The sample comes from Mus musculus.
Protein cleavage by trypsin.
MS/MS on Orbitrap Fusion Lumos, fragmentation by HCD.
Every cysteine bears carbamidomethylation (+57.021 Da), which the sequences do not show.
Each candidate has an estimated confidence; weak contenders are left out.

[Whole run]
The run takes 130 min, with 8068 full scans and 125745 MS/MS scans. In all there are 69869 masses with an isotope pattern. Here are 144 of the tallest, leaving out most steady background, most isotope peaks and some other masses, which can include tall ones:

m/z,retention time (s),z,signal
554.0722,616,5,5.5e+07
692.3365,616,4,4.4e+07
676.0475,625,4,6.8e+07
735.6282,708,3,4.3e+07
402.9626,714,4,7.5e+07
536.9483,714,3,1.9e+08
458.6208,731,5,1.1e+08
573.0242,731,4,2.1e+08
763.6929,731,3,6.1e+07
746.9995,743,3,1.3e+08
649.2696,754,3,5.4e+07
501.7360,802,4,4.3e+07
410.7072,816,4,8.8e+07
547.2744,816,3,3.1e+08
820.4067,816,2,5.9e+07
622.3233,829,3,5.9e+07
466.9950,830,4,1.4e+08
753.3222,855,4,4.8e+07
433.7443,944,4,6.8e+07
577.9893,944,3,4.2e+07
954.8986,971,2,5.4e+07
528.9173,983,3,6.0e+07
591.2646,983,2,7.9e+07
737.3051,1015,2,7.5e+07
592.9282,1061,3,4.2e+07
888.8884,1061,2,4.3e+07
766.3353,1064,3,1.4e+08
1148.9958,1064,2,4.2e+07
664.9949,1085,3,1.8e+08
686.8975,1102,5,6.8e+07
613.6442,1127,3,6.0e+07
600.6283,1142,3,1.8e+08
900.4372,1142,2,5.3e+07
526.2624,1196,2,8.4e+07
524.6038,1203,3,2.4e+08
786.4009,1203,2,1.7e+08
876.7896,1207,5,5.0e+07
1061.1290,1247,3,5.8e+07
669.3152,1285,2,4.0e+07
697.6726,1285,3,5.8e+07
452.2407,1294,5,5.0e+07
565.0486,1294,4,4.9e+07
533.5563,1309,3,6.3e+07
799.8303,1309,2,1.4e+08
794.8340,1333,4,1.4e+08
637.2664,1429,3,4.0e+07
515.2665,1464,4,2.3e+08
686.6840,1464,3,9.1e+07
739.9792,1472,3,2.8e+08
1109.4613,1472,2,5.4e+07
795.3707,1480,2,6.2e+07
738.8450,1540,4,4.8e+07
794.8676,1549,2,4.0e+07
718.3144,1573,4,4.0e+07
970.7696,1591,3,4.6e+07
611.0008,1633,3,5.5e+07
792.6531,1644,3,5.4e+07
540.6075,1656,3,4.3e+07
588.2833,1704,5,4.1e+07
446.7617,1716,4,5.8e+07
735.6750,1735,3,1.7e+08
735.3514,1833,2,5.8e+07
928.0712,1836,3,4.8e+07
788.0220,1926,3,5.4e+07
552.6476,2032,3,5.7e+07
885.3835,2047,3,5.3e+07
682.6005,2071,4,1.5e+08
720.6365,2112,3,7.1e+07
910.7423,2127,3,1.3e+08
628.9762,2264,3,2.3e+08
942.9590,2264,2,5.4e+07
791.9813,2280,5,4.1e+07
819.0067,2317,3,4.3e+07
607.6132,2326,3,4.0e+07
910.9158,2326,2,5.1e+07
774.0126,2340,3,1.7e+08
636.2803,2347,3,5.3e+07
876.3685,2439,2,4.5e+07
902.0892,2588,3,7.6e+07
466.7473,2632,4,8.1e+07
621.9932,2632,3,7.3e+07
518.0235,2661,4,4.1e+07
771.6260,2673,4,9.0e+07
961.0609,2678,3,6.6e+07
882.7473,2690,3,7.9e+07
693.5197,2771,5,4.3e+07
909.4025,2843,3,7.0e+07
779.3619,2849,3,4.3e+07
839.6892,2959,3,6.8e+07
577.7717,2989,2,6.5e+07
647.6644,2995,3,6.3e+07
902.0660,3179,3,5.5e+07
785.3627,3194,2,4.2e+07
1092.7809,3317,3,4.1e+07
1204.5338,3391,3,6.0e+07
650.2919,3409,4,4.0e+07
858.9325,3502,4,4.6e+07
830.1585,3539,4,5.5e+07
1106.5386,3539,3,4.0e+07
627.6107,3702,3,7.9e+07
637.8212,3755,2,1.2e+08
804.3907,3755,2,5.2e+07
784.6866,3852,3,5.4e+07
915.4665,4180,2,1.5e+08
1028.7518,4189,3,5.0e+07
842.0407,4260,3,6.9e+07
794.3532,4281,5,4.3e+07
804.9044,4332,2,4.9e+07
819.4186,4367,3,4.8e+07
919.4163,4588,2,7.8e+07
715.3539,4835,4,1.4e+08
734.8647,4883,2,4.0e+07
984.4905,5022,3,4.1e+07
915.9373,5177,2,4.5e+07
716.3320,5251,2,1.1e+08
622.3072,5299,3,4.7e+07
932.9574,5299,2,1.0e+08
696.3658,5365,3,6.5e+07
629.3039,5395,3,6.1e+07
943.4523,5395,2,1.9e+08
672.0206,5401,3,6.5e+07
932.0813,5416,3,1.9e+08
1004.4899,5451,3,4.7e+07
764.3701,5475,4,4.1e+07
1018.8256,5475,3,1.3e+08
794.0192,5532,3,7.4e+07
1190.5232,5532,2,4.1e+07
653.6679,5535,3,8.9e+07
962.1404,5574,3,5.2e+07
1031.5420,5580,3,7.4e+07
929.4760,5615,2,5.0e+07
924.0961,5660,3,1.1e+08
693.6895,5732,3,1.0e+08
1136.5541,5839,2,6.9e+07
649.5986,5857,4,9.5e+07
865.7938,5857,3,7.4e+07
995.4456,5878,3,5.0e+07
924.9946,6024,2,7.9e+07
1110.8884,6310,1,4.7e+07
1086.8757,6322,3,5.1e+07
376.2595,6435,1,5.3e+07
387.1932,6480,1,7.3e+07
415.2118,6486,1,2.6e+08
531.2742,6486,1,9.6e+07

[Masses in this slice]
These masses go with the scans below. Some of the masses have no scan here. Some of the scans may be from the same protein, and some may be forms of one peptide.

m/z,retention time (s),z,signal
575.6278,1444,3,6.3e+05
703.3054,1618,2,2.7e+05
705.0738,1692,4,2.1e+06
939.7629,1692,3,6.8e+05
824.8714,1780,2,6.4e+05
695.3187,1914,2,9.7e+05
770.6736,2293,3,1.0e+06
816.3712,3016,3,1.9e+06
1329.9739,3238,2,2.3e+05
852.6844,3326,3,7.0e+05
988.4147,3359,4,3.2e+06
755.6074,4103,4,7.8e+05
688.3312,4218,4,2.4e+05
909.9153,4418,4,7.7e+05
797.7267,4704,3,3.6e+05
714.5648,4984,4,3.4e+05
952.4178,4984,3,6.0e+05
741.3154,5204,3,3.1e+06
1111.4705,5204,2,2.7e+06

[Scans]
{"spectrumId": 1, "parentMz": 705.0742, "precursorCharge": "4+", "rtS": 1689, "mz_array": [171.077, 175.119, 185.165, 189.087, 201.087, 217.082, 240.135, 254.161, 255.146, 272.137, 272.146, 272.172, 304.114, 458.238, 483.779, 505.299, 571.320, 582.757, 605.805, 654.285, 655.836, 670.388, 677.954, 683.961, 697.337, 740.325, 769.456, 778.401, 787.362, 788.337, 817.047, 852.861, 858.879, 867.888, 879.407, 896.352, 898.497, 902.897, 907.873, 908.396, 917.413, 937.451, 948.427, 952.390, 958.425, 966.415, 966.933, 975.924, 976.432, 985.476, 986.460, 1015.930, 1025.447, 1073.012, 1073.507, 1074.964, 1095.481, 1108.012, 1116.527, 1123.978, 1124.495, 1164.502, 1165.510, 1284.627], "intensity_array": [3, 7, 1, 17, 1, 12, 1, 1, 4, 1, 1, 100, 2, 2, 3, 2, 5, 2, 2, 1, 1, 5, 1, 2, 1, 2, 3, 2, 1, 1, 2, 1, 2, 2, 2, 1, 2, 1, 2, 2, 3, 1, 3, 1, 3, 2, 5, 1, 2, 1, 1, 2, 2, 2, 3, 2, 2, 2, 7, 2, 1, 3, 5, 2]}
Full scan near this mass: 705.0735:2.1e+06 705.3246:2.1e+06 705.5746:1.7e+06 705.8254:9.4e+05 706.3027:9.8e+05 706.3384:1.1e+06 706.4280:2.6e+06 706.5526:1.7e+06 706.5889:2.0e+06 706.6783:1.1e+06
Match: SESGTNPREHS(ph)PSESEKEVVIADPR
Estimated confidence: firm, 98%
Protein: Transcriptional repressor NF-X1 (Nfx1, B1AY10)
Fragment ions: 175.12 y1, 272.17 y2, 458.24 y4, 571.32 y5, 670.39 y6, 769.46 y7, 898.50 y8, 778.40 y14^2+, 1073.01 y18^2+, 217.08 b2, 304.11 b3, 958.43 b9, 1095.48 b10, 896.35 b16^2+, 1123.98 b20^2+, 254.16 y2-H2O, 255.15 y2-NH3, 1164.50 b11-H3PO4, 582.76 b11-H3PO4^2+, 975.92 b18-H3PO4^2+, 189.09 a2, 976.43 b18-H3PO4^2+ M+1, 1073.51 y18^2+ M+1

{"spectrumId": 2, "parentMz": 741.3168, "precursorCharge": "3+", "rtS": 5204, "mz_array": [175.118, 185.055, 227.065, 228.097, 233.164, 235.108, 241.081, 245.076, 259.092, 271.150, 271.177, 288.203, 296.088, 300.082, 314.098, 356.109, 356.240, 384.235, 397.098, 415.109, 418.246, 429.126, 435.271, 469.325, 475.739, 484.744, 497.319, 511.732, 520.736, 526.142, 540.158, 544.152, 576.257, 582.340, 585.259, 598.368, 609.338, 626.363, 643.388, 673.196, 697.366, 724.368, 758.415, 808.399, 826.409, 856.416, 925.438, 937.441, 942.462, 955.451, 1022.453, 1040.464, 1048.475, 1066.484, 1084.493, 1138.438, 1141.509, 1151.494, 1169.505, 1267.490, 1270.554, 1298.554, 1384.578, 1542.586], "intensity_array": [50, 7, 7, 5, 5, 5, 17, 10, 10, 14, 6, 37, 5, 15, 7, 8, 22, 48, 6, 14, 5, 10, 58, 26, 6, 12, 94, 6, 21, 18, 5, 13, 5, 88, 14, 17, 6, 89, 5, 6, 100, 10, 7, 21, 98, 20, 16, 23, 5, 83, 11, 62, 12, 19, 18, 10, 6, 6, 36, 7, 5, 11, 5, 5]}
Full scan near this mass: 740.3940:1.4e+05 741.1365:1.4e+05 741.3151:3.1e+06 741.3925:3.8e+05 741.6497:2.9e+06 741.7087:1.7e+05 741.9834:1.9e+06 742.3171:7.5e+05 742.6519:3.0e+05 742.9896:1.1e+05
Match: RNLLEDDS(ph)DEEEDFFLR
Estimated confidence: firm, 99%
Protein: Vesicle-associated membrane protein 4 (Vamp4, O70480)
Fragment ions: 175.12 y1, 288.20 y2, 435.27 y3, 582.34 y4, 697.37 y5, 826.41 y6, 955.45 y7, 1084.49 y8, 271.15 b2, 384.24 b3, 497.32 b4, 626.36 b5, 856.42 b7, 1138.44 b9, 1267.49 b10, 271.18 y2-NH3, 418.25 y3-NH3, 808.40 y6-H2O, 937.44 y7-H2O, 1066.48 y8-H2O, 609.34 b5-NH3, 724.37 b6-NH3, 925.44 b8-H3PO4, 1040.46 b9-H3PO4, 520.74 b9-H3PO4^2+, 1169.51 b10-H3PO4, 585.26 b10-H3PO4^2+, 1298.55 b11-H3PO4, 356.24 a3, 469.33 a4, 598.37 a5, 227.07 internal ED-H2O, 241.08 internal EE-H2O, 245.08 internal ED, 259.09 internal EE

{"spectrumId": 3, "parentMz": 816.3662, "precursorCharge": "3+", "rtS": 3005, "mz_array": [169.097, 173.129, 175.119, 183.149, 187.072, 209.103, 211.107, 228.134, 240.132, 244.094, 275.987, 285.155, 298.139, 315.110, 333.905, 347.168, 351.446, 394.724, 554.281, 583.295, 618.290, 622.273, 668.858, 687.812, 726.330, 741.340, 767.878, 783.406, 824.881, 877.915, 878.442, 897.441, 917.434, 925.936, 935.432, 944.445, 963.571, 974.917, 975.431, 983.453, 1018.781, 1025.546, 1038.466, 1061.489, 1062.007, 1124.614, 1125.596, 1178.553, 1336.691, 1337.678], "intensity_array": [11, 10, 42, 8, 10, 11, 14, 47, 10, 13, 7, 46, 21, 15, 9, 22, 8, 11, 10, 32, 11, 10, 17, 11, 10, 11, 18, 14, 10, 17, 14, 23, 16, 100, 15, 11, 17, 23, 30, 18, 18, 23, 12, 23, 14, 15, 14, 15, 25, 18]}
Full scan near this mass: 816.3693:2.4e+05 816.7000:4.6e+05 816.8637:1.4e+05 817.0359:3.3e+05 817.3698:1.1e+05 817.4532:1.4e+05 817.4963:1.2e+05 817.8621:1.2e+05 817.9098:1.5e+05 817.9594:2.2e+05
Match: VQGVDPGCMS(ph)PDVKNSIHVGDR
Estimated confidence: firm, 99%
Protein: LIM domain kinase 1 (Limk1, P53668)
Fragment ions: 175.12 y1, 347.17 y3, 583.30 y5, 783.41 y7, 897.44 y8, 1025.55 y9, 1124.61 y10, 1336.69 y12, 668.86 y12^2+, 974.92 y17^2+, 228.13 b2, 285.16 b3, 925.94 y17-H3PO4^2+, 983.45 y18-H3PO4^2+, 1061.49 y20-H3PO4^2+, 211.11 b2-NH3, 315.11 internal PGC

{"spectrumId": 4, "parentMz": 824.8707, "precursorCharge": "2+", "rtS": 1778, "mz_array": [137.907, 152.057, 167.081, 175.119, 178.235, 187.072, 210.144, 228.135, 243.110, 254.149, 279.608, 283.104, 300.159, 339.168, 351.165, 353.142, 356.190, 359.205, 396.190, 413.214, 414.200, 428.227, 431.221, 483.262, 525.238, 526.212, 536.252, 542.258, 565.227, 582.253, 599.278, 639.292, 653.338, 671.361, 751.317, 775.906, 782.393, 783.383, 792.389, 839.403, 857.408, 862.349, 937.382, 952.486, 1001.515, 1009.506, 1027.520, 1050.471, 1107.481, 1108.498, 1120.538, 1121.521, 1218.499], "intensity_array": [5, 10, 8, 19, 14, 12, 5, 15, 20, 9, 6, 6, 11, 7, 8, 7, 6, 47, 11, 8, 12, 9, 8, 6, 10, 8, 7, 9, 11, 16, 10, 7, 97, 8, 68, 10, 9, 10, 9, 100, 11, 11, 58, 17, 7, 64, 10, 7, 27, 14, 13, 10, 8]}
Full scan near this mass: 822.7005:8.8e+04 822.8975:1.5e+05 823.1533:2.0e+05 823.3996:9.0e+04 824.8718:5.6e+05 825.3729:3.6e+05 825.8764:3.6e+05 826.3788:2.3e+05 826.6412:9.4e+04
Match: ADLNQGIGEPQS(ph)PSR
Estimated confidence: firm, 98%
Protein: EF-hand domain-containing protein D2 (Efhd2, Q9D8Y0)
Fragment ions: 175.12 y1, 359.21 y3, 526.21 y4, 751.32 y6, 937.38 y8, 1050.47 y9, 1107.48 y10, 187.07 b2, 300.16 b3, 414.20 b4, 542.26 b5, 599.28 b6, 428.23 y4-H3PO4, 653.34 y6-H3PO4, 782.39 y7-H3PO4, 862.35 y7-H2O, 839.40 y8-H3PO4, 952.49 y9-H3PO4, 1009.51 y10-H3PO4, 1218.50 y11-NH3, 396.19 b4-H2O, 525.24 b5-NH3, 582.25 b6-NH3, 228.14 internal LN, 243.11 internal NQ, 413.21 internal LNQG

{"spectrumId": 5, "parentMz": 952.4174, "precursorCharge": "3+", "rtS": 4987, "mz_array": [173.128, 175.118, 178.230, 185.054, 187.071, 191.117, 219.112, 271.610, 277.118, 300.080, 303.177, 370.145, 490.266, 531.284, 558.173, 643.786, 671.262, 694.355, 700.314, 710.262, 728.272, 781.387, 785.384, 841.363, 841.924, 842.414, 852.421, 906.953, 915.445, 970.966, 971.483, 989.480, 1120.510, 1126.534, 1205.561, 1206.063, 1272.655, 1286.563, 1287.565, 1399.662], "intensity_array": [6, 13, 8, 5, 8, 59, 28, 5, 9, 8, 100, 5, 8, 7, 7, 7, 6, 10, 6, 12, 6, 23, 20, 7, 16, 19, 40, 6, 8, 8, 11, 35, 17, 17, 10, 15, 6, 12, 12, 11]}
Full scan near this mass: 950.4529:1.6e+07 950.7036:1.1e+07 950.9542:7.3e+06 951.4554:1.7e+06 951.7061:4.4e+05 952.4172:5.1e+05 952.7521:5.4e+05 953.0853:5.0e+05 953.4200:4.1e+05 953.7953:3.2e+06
Match: AFEGLDS(ph)DEELGLLCHHASYLDQR
Estimated confidence: firm, 99%
Protein: Signal-induced proliferation-associated 1-like protein 2 (Sipa1l2, Q80TE4)
Fragment ions: 175.12 y1, 303.18 y2, 531.28 y4, 694.36 y5, 781.39 y6, 852.42 y7, 989.48 y8, 1126.53 y9, 1286.56 y10, 643.79 y10^2+, 1399.66 y11, 785.38 y13^2+, 841.92 y14^2+, 970.97 y16^2+, 219.11 b2, 971.48 y8-H2O, 1120.51 y19-H3PO4^2+, 1205.56 y21-H3PO4^2+, 191.12 a2, 187.07 internal EG, 277.12 internal FE, 1206.06 y21-H3PO4^2+ M+1, 1287.57 y10 M+1

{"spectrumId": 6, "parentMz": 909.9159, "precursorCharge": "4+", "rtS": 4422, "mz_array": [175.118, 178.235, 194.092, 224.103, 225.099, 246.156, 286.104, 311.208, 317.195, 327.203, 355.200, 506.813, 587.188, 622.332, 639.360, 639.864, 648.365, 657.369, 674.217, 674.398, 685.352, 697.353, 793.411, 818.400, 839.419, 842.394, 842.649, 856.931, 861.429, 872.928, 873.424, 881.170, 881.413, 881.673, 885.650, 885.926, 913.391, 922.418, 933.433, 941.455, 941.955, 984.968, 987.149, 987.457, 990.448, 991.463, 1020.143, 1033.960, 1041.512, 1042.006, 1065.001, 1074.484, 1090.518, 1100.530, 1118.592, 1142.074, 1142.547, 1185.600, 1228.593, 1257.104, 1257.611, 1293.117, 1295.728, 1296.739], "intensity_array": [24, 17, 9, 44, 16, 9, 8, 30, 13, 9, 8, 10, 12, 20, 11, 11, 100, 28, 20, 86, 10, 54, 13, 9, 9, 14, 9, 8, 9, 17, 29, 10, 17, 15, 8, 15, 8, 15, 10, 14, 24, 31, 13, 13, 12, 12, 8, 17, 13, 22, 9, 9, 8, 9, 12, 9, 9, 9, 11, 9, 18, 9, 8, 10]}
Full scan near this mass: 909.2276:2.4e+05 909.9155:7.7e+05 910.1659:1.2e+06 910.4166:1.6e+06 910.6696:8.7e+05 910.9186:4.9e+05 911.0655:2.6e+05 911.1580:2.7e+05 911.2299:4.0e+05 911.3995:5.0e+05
Match: ATS(ph)LKSSEAAGSSSLISHCSSDPADRLS(ph)PFLAAR
Estimated confidence: speculative, 35%
Competing matches: AT(ph)SLKSSEAAGSSSLISHCSSDPADRLS(ph)PFLAAR - speculative, 20%; ATSLKSS(ph)EAAGSSSLISHCSSDPADRLS(ph)PFLAAR - speculative, 15%; ATSLKS(ph)SEAAGSSSLISHCSSDPADRLS(ph)PFLAAR - speculative, 15%; other - speculative, 15%
The doubt is over which residue is modified.
Protein: TBC1 domain family member 24 (Tbc1d24, Q3UUG6)
Fragment ions, taking the likeliest candidate: 175.12 y1, 246.16 y2, 317.20 y3, 674.40 y6, 697.35 y12^2+, 990.45 y17^2+, 1033.96 y18^2+, 1090.52 y19^2+, 506.81 y9-H3PO4^2+, 1295.73 y12-H3PO4, 648.37 y12-H3PO4^2+, 872.93 y16-H3PO4^2+, 913.39 y16-NH3^2+, 941.46 y17-H3PO4^2+, 984.97 y18-H3PO4^2+, 1041.51 y19-H3PO4^2+, 1228.59 y23-H3PO4^2+, 1257.10 y24-H3PO4^2+, 355.20 b4-H3PO4, 657.37 b7-H3PO4, 1293.12 b26-H3PO4^2+, 225.10 internal SH, 873.42 y16-H3PO4^2+ M+1, 941.96 y17-H3PO4^2+ M+1, 1042.01 y19-H3PO4^2+ M+1, 1257.61 y24-H3PO4^2+ M+1, 1296.74 y12-H3PO4 M+1

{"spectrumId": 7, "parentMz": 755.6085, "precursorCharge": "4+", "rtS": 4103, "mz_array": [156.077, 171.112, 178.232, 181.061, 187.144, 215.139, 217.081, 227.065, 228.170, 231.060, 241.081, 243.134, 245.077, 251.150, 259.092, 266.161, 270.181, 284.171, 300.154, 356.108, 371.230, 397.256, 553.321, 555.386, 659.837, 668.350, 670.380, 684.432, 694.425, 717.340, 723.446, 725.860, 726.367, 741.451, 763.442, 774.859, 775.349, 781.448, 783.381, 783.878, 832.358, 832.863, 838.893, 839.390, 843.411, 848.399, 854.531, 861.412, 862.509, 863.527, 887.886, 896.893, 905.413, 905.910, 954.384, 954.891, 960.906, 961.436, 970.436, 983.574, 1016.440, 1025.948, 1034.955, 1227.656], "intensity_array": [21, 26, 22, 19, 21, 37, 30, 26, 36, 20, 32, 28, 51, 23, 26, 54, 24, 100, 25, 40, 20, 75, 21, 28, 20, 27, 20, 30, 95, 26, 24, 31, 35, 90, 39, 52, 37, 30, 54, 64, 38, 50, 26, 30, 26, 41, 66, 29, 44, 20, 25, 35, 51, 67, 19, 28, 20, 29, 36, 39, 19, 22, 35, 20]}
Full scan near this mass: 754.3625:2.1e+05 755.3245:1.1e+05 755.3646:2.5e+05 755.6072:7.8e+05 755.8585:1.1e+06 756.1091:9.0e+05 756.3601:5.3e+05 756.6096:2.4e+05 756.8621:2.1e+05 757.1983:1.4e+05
Match: VKLTLEGLEEDEDDDDDKVS(ph)PTVLHK
Estimated confidence: firm, 98%
Protein: Glycerophosphocholine phosphodiesterase GPCPD1 (Gpcpd1, Q8C0L9)
Fragment ions: 284.17 y2, 397.26 y3, 694.43 y6, 861.41 y7, 717.34 y12^2+, 774.86 y13^2+, 832.36 y14^2+, 896.89 y15^2+, 954.38 y16^2+, 228.17 b2, 555.39 b5, 684.43 b6, 741.45 b7, 371.23 b7^2+, 854.53 b8, 983.57 b9, 1227.66 b11, 266.16 y2-H2O, 763.44 y7-H3PO4, 843.41 y7-H2O, 862.51 y8-H3PO4, 553.32 y10-H3PO4^2+, 668.35 y12-H3PO4^2+, 725.86 y13-H3PO4^2+, 783.38 y14-H3PO4^2+, 887.89 y15-H2O^2+, 905.41 y16-H3PO4^2+, 723.45 b7-H2O, 171.11 internal GL, 187.14 internal LT-CO, 215.14 internal LT, 217.08 internal ED-CO, 227.07 internal ED-H2O, 231.06 internal DD, 241.08 internal EE-H2O, 243.13 internal LE, 245.08 internal ED, 251.15 internal LH, 259.09 internal EE, 300.15 internal LEG, 726.37 y13-H3PO4^2+ M+1, 783.88 y14-H3PO4^2+ M+1, 832.86 y14^2+ M+1, 905.91 y16-H3PO4^2+ M+1, 954.89 y16^2+ M+1

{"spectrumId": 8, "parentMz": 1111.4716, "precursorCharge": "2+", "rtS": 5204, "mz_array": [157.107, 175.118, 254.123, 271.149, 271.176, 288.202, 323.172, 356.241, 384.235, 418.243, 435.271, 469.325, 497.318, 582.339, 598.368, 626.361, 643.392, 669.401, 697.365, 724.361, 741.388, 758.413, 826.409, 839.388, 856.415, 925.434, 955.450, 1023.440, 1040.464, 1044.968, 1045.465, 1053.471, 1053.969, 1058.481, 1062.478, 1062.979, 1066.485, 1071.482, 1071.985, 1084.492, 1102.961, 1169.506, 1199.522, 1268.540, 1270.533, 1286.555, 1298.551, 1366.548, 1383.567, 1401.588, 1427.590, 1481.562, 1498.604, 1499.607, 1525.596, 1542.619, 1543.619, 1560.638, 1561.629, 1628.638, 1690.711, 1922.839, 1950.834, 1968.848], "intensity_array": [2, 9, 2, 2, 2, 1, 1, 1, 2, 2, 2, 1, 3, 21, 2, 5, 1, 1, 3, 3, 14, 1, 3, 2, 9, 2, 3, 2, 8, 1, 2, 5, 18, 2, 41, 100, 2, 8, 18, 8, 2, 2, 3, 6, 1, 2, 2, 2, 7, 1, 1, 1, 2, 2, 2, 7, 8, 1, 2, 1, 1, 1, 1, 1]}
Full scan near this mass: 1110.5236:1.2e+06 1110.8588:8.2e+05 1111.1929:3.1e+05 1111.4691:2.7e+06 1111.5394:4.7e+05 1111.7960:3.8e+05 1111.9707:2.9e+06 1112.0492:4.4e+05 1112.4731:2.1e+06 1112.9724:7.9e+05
Same neutral mass as scan 2, at another charge and at about the same time. The peaks in common include scan 2's y1, y2, y3, y4, y5, y6, y7 and y8.
Match: RNLLEDDS(ph)DEEEDFFLR
Estimated confidence: firm, 99%
Protein: Vesicle-associated membrane protein 4 (Vamp4, O70480)
Fragment ions: 175.12 y1, 288.20 y2, 435.27 y3, 582.34 y4, 697.37 y5, 826.41 y6, 955.45 y7, 1084.49 y8, 1199.52 y9, 271.15 b2, 384.24 b3, 497.32 b4, 626.36 b5, 741.39 b6, 856.42 b7, 157.11 y1-H2O, 271.18 y2-NH3, 418.24 y3-NH3, 1066.49 y8-H2O, 1268.54 y10-H3PO4, 1383.57 y11-H3PO4, 1498.60 y12-H3PO4, 254.12 b2-NH3, 724.36 b6-NH3, 839.39 b7-NH3, 925.43 b8-H3PO4, 1040.46 b9-H3PO4, 1169.51 b10-H3PO4, 1298.55 b11-H3PO4, 1427.59 b12-H3PO4, 1542.62 b13-H3PO4, 356.24 a3, 469.33 a4, 598.37 a5, 1062.48 parent-H3PO4^2+, 1102.96 parent-NH3^2+, 1062.98 parent-H3PO4^2+ M+1, 1499.61 y12-H3PO4 M+1, 1543.62 b13-H3PO4 M+1

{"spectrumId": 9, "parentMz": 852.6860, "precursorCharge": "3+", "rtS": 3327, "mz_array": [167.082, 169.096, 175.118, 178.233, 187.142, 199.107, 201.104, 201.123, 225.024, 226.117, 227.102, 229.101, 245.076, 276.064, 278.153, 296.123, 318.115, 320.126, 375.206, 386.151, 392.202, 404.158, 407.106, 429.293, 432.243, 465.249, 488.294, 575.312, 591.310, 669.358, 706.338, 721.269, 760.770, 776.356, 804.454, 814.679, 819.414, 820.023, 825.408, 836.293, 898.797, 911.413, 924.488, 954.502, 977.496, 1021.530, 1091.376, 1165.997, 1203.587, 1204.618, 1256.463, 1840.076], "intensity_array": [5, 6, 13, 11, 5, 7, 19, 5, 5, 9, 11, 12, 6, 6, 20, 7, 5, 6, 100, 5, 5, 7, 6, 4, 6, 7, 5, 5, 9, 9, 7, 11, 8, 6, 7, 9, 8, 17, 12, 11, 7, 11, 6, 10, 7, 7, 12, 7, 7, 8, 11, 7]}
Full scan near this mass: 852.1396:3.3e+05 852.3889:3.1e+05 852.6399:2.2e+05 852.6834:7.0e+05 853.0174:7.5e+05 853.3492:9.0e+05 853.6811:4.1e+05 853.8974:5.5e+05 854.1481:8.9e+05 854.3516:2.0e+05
Match: KCDMADDAS(ph)DGKDELSYSIPMK
Estimated confidence: good, 95%
Protein: Frmpd3 (Frmpd3, A0A3G0YW97)
Fragment ions: 278.15 y2, 375.21 y3, 488.29 y4, 575.31 y5, 825.41 y7, 404.16 b3, 721.27 b6, 836.29 b7, 776.36 y14-H3PO4^2+, 386.15 b3-H2O, 1091.38 b10-H3PO4, 760.77 b14-H3PO4^2+, 820.02 parent-H3PO4^3+, 201.10 internal PM-CO, 201.12 internal LS, 229.10 internal PM, 245.08 internal DE, 276.06 internal CD, 407.11 internal CDM

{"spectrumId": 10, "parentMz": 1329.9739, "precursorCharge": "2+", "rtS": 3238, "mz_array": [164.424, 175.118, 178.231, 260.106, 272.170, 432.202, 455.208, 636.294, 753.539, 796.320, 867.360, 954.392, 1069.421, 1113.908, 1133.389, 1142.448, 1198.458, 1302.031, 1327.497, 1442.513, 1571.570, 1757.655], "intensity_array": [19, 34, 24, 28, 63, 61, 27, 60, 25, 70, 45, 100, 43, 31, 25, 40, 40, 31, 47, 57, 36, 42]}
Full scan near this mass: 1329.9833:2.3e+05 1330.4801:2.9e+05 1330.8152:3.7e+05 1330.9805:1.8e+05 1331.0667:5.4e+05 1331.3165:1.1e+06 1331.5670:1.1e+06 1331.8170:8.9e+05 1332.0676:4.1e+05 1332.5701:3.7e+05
Match: VCGPSS(ph)SFGEEDEEDSACGFCPR
Estimated confidence: tentative, 40%
Competing matches: VCGPS(ph)SSFGEEDEEDSACGFCPR - speculative, 35%; VCGPSSS(ph)FGEEDEEDSACGFCPR - speculative, 25%
The doubt is over which residue is modified.
Protein: DDHD domain containing 1 (Ddhd1, F8WIJ5)
Fragment ions, taking the likeliest candidate: 175.12 y1, 272.17 y2, 432.20 y3, 636.29 y5, 796.32 y6, 867.36 y7, 954.39 y8, 1069.42 y9, 1198.46 y10, 1327.50 y11, 1442.51 y12, 1571.57 y13, 1757.66 y15, 260.11 b2

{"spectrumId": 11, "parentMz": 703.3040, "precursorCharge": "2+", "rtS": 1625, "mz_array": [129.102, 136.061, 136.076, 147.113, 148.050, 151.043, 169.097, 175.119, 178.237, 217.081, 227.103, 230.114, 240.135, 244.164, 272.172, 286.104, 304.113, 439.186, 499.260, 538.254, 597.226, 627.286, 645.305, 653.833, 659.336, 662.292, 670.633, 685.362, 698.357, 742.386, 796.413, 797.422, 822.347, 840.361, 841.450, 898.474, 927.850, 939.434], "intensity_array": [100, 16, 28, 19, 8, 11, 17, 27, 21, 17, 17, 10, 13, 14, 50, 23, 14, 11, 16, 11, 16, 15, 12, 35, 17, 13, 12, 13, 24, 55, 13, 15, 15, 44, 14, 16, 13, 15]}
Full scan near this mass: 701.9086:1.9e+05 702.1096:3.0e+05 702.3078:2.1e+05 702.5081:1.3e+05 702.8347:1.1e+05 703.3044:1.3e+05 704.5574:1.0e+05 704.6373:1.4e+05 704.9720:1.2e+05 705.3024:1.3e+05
Match: ESSYVGSVGTS(ph)PR
Estimated confidence: good, 90%
Competing matches: ESSYVGSVGT(ph)SPR - speculative, 5%
The doubt is over which residue is modified.
Protein: Frmpd3 (Frmpd3, A0A3G0YW97)
Fragment ions, taking the likeliest candidate: 175.12 y1, 272.17 y2, 840.36 y8, 939.43 y9, 217.08 b2, 304.11 b3, 499.26 y5-H3PO4, 685.36 y7-H3PO4, 742.39 y8-H3PO4, 822.35 y8-H2O, 841.45 y9-H3PO4, 286.10 b3-H2O, 136.08 imm Y

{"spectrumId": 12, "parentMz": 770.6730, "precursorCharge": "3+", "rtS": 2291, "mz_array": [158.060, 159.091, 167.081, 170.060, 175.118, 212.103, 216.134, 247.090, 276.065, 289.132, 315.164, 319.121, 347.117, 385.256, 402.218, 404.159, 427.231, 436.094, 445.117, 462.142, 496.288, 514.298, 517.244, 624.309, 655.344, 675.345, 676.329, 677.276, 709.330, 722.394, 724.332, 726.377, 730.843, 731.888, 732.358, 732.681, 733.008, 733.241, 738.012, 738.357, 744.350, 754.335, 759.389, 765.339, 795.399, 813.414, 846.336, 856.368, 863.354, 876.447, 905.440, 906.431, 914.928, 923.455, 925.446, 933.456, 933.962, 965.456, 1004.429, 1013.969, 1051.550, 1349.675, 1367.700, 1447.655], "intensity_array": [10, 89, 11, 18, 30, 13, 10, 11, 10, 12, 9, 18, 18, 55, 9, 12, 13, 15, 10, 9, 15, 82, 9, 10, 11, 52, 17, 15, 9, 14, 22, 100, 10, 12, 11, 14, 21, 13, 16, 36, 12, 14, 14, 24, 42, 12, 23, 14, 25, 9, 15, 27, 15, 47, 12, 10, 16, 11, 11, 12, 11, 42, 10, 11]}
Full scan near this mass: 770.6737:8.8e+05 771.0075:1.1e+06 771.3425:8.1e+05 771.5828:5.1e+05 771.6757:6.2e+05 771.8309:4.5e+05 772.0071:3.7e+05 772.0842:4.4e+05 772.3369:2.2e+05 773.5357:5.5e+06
Match: WCDCKLPNSKQS(ph)PDEPLR
Estimated confidence: firm, 99%
Protein: TAR DNA-binding protein 43 (Tardbp, Q921F2)
Fragment ions: 175.12 y1, 385.26 y3, 514.30 y4, 315.16 y5^2+, 726.38 y6, 1447.66 y12, 724.33 y12^2+, 347.12 b2, 462.14 b3, 863.35 b6, 496.29 y4-H2O, 795.40 y7-H3PO4, 923.46 y8-H3PO4, 1051.55 y9-H3PO4, 1349.68 y12-H3PO4, 675.35 y12-H3PO4^2+, 731.89 y13-H3PO4^2+, 933.46 y16-H3PO4^2+, 733.24 b5-NH3, 319.12 a2, 738.01 parent-H3PO4^3+, 212.10 internal PN, 216.13 internal SK, 276.07 internal CD, 289.13 internal CK, 402.22 internal CKL, 404.16 internal DCK, 427.23 internal PNSK, 436.09 internal CDC, 517.24 internal DCKL, 159.09 imm W, 933.96 y16-H3PO4^2+ M+1

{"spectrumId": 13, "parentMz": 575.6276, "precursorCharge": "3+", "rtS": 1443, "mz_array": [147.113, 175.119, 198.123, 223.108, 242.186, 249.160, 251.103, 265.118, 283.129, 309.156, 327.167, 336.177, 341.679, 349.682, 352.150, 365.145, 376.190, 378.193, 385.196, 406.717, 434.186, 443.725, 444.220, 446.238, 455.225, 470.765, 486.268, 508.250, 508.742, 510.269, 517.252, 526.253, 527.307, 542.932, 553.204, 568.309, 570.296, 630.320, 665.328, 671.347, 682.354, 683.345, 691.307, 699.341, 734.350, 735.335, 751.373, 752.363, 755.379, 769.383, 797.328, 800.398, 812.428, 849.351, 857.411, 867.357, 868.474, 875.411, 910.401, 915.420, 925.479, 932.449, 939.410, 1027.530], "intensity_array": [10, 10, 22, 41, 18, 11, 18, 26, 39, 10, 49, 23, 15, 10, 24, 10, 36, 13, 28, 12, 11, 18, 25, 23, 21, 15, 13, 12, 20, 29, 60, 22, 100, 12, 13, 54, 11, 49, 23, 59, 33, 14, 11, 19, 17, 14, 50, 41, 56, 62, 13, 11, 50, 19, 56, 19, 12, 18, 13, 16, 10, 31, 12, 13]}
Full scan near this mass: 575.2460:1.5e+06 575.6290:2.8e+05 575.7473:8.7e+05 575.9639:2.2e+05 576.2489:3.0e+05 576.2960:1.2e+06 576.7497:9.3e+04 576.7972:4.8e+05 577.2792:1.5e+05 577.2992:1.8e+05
Match: RADLNQGIGEPQSPSR
Estimated confidence: firm, 99%
Protein: EF-hand domain-containing protein D2 (Efhd2, Q9D8Y0)
Fragment ions: 175.12 y1, 446.24 y4, 671.35 y6, 336.18 y6^2+, 800.40 y7, 857.41 y8, 570.30 b5, 349.68 b6^2+, 755.38 b7, 378.19 b7^2+, 868.47 b8, 925.48 b9, 327.17 y6-H2O^2+, 683.35 y13-NH3^2+

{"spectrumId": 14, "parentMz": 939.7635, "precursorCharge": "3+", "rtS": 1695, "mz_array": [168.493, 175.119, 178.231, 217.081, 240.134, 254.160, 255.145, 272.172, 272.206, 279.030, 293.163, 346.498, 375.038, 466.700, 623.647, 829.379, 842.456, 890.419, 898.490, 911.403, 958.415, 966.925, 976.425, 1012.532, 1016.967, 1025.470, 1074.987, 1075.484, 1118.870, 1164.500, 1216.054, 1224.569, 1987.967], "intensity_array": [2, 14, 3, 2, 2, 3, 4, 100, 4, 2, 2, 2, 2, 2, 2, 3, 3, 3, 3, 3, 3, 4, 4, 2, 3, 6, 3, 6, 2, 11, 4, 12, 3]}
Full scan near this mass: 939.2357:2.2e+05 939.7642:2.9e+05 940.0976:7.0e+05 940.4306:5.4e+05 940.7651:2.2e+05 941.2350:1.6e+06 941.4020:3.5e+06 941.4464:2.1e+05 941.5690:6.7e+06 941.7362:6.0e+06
Same neutral mass as scan 1, at another charge and at about the same time. The peaks in common include that scan's b2, b9, y1, y2 and y8.
Match: SESGTNPREHS(ph)PSESEKEVVIADPR
Estimated confidence: tentative, 60%
Competing matches: SESGTNPREHSPSES(ph)EKEVVIADPR - speculative, 15%; SESGTNPREHSPS(ph)ESEKEVVIADPR - speculative, 10%
The doubt is over which residue is modified.
Protein: Transcriptional repressor NF-X1 (Nfx1, B1AY10)
Fragment ions, taking the likeliest candidate: 175.12 y1, 272.17 y2, 898.49 y8, 217.08 b2, 829.38 b8, 958.42 b9, 1216.05 b22^2+, 254.16 y2-H2O, 255.15 y2-NH3, 1164.50 b11-H3PO4, 911.40 b17-H3PO4^2+, 1025.47 b19-H3PO4^2+, 1074.99 b20-H3PO4^2+, 1224.57 b23-H3PO4^2+, 1075.48 b20-H3PO4^2+ M+1

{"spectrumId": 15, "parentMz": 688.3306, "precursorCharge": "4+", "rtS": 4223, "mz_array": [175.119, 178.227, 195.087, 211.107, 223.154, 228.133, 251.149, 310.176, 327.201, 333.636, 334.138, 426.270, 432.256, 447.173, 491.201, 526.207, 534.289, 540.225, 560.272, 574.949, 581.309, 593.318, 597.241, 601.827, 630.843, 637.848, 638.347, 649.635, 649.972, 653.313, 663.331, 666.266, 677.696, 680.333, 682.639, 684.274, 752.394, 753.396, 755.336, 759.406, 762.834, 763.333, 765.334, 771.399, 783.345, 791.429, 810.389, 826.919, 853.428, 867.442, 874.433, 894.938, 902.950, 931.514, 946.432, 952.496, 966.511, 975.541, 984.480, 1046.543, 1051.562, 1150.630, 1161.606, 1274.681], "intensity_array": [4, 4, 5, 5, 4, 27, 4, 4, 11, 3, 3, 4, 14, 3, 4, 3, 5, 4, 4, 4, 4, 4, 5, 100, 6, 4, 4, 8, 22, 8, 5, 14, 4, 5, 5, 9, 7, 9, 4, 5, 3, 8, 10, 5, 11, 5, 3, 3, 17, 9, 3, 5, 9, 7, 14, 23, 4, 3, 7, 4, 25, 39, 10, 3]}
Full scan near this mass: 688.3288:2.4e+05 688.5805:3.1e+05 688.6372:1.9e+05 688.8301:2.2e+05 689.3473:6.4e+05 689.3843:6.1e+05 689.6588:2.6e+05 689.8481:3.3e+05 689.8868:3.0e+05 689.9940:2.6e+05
Match: HIDCASVYGNETEIGEALKESVGSGK
Estimated confidence: firm, 99%
Protein: Aldo-keto reductase family 1 member A1 (Akr1a1, Q9JII6)
Fragment ions: 534.29 y6, 663.33 y7, 791.43 y8, 975.54 y10, 1161.61 y12, 581.31 y12^2+, 1274.68 y13, 637.85 y13^2+, 874.43 y17^2+, 902.95 y18^2+, 984.48 y19^2+, 251.15 b2, 526.21 b4, 597.24 b5, 684.27 b6, 783.35 b7, 666.27 b6-H2O, 333.64 b6-H2O^2+, 765.33 b7-H2O, 223.15 a2, 638.35 y13^2+ M+1

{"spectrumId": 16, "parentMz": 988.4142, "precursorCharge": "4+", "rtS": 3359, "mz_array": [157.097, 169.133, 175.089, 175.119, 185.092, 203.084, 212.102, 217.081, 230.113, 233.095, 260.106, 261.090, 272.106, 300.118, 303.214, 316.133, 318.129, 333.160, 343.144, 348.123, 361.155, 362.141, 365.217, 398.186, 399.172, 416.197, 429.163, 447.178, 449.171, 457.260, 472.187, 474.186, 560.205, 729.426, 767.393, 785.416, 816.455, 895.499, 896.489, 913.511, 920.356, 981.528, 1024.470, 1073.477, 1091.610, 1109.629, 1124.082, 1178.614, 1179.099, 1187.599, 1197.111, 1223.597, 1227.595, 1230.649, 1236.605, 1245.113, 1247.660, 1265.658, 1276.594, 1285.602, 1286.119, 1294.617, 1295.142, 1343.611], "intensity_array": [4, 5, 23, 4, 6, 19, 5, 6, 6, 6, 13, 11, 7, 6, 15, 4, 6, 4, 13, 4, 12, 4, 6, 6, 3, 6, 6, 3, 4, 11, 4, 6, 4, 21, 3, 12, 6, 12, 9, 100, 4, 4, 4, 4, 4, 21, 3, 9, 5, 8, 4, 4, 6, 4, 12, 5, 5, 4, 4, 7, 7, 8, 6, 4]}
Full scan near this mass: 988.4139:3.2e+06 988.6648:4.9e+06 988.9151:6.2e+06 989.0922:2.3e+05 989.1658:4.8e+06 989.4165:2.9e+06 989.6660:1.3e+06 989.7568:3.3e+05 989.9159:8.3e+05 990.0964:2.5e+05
Match: unknown

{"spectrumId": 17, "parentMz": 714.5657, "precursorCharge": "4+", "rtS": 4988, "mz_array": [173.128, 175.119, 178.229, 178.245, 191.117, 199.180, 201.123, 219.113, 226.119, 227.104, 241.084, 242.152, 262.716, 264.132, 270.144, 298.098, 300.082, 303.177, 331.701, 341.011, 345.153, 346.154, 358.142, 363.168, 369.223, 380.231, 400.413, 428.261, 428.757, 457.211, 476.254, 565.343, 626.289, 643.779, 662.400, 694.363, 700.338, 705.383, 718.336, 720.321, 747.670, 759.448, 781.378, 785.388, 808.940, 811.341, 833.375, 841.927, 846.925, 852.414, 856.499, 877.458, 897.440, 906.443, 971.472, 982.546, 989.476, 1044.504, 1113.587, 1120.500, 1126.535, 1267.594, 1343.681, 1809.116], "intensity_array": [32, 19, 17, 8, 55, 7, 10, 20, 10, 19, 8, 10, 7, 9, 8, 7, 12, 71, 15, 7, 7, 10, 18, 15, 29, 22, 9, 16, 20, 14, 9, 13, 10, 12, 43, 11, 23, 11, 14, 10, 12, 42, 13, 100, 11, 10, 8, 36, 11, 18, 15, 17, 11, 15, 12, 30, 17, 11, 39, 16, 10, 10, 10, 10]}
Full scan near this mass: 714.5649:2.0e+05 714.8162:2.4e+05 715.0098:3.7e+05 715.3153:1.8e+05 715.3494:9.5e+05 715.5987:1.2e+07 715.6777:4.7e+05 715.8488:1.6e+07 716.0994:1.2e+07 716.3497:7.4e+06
The same neutral mass as scan 5, in a different charge state and at about the same time. The peaks in common include scan 5's y5, y6, y7, y8, y9, y10^2+, y13^2+ and y14^2+.
Match: AFEGLDS(ph)DEELGLLCHHASYLDQR
Estimated confidence: firm, 99%
Protein: Signal-induced proliferation-associated 1-like protein 2 (Sipa1l2, Q80TE4)
Fragment ions: 175.12 y1, 303.18 y2, 694.36 y5, 781.38 y6, 852.41 y7, 989.48 y8, 1126.54 y9, 643.78 y10^2+, 700.34 y11^2+, 785.39 y13^2+, 841.93 y14^2+, 906.44 y15^2+, 219.11 b2, 971.47 y8-H2O, 897.44 y15-H2O^2+, 1120.50 y19-H3PO4^2+, 191.12 a2

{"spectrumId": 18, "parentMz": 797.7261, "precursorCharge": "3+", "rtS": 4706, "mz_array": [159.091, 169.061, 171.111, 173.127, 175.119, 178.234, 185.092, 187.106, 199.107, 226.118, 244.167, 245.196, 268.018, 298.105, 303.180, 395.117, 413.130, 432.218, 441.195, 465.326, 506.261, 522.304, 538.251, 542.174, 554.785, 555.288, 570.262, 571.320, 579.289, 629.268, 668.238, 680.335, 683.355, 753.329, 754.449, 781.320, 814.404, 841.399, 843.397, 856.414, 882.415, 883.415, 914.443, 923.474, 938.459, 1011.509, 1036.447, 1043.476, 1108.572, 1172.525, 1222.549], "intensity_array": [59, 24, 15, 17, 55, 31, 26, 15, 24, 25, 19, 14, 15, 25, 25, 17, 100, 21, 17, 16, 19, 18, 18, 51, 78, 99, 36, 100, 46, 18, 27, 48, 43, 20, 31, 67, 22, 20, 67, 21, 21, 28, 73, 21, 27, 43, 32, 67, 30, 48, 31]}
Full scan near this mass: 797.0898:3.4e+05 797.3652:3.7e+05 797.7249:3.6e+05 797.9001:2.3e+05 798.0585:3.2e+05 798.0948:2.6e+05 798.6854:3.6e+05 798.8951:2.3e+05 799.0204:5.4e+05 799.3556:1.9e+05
Match: SQPPSPGLIAS(ph)PAPPDLDPEAVR
Estimated confidence: tentative, 45%
Competing matches: SQPPS(ph)PGLIASPAPPDLDPEAVR - speculative, 25%; S(ph)QPPSPGLIASPAPPDLDPEAVR - speculative, 15%
The doubt is over which residue is modified.
Protein: Rootletin (Crocc, Q8CJ40)
Fragment ions, taking the likeliest candidate: 175.12 y1, 571.32 y5, 914.44 y8, 1011.51 y9, 506.26 y9^2+, 1108.57 y10, 554.79 y10^2+, 814.40 y15^2+, 441.20 internal PDLD, 538.25 internal PPDLD, 555.29 y10^2+ M+1

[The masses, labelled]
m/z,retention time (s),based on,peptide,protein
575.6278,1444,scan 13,RADLNQGIGEPQSPSR,Efhd2
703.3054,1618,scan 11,ESSYVGSVGTS(ph)PR (site uncertain),Frmpd3
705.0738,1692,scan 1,SESGTNPREHS(ph)PSESEKEVVIADPR,Nfx1
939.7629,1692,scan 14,SESGTNPREHS(ph)PSESEKEVVIADPR (site uncertain),Nfx1
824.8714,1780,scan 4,ADLNQGIGEPQS(ph)PSR,Efhd2
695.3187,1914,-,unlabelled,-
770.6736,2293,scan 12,WCDCKLPNSKQS(ph)PDEPLR,Tardbp
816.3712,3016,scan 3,VQGVDPGCMS(ph)PDVKNSIHVGDR,Limk1
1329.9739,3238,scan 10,VCGPSS(ph)SFGEEDEEDSACGFCPR (site uncertain),Ddhd1
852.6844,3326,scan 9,KCDMADDAS(ph)DGKDELSYSIPMK,Frmpd3
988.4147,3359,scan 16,unlabelled,-
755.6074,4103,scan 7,VKLTLEGLEEDEDDDDDKVS(ph)PTVLHK,Gpcpd1
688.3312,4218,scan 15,HIDCASVYGNETEIGEALKESVGSGK,Akr1a1
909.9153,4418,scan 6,ATS(ph)LKSSEAAGSSSLISHCSSDPADRLS(ph)PFLAAR (site uncertain),Tbc1d24
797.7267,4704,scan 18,SQPPSPGLIAS(ph)PAPPDLDPEAVR (site uncertain),Crocc
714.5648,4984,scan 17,AFEGLDS(ph)DEELGLLCHHASYLDQR,Sipa1l2
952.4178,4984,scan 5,AFEGLDS(ph)DEELGLLCHHASYLDQR,Sipa1l2
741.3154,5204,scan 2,RNLLEDDS(ph)DEEEDFFLR,Vamp4
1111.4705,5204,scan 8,RNLLEDDS(ph)DEEEDFFLR,Vamp4

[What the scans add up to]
- Scans 4 and 13: 2 peptides of EF-hand domain-containing protein D2 (Efhd2, Q9D8Y0). These scans cover residues 62-77 of its 240 residues.
- Scans 9 and 11: 2 peptides of Frmpd3 (Frmpd3, A0A3G0YW97). These scans cover residues 502-514 and 1510-1531 of its 1777 residues.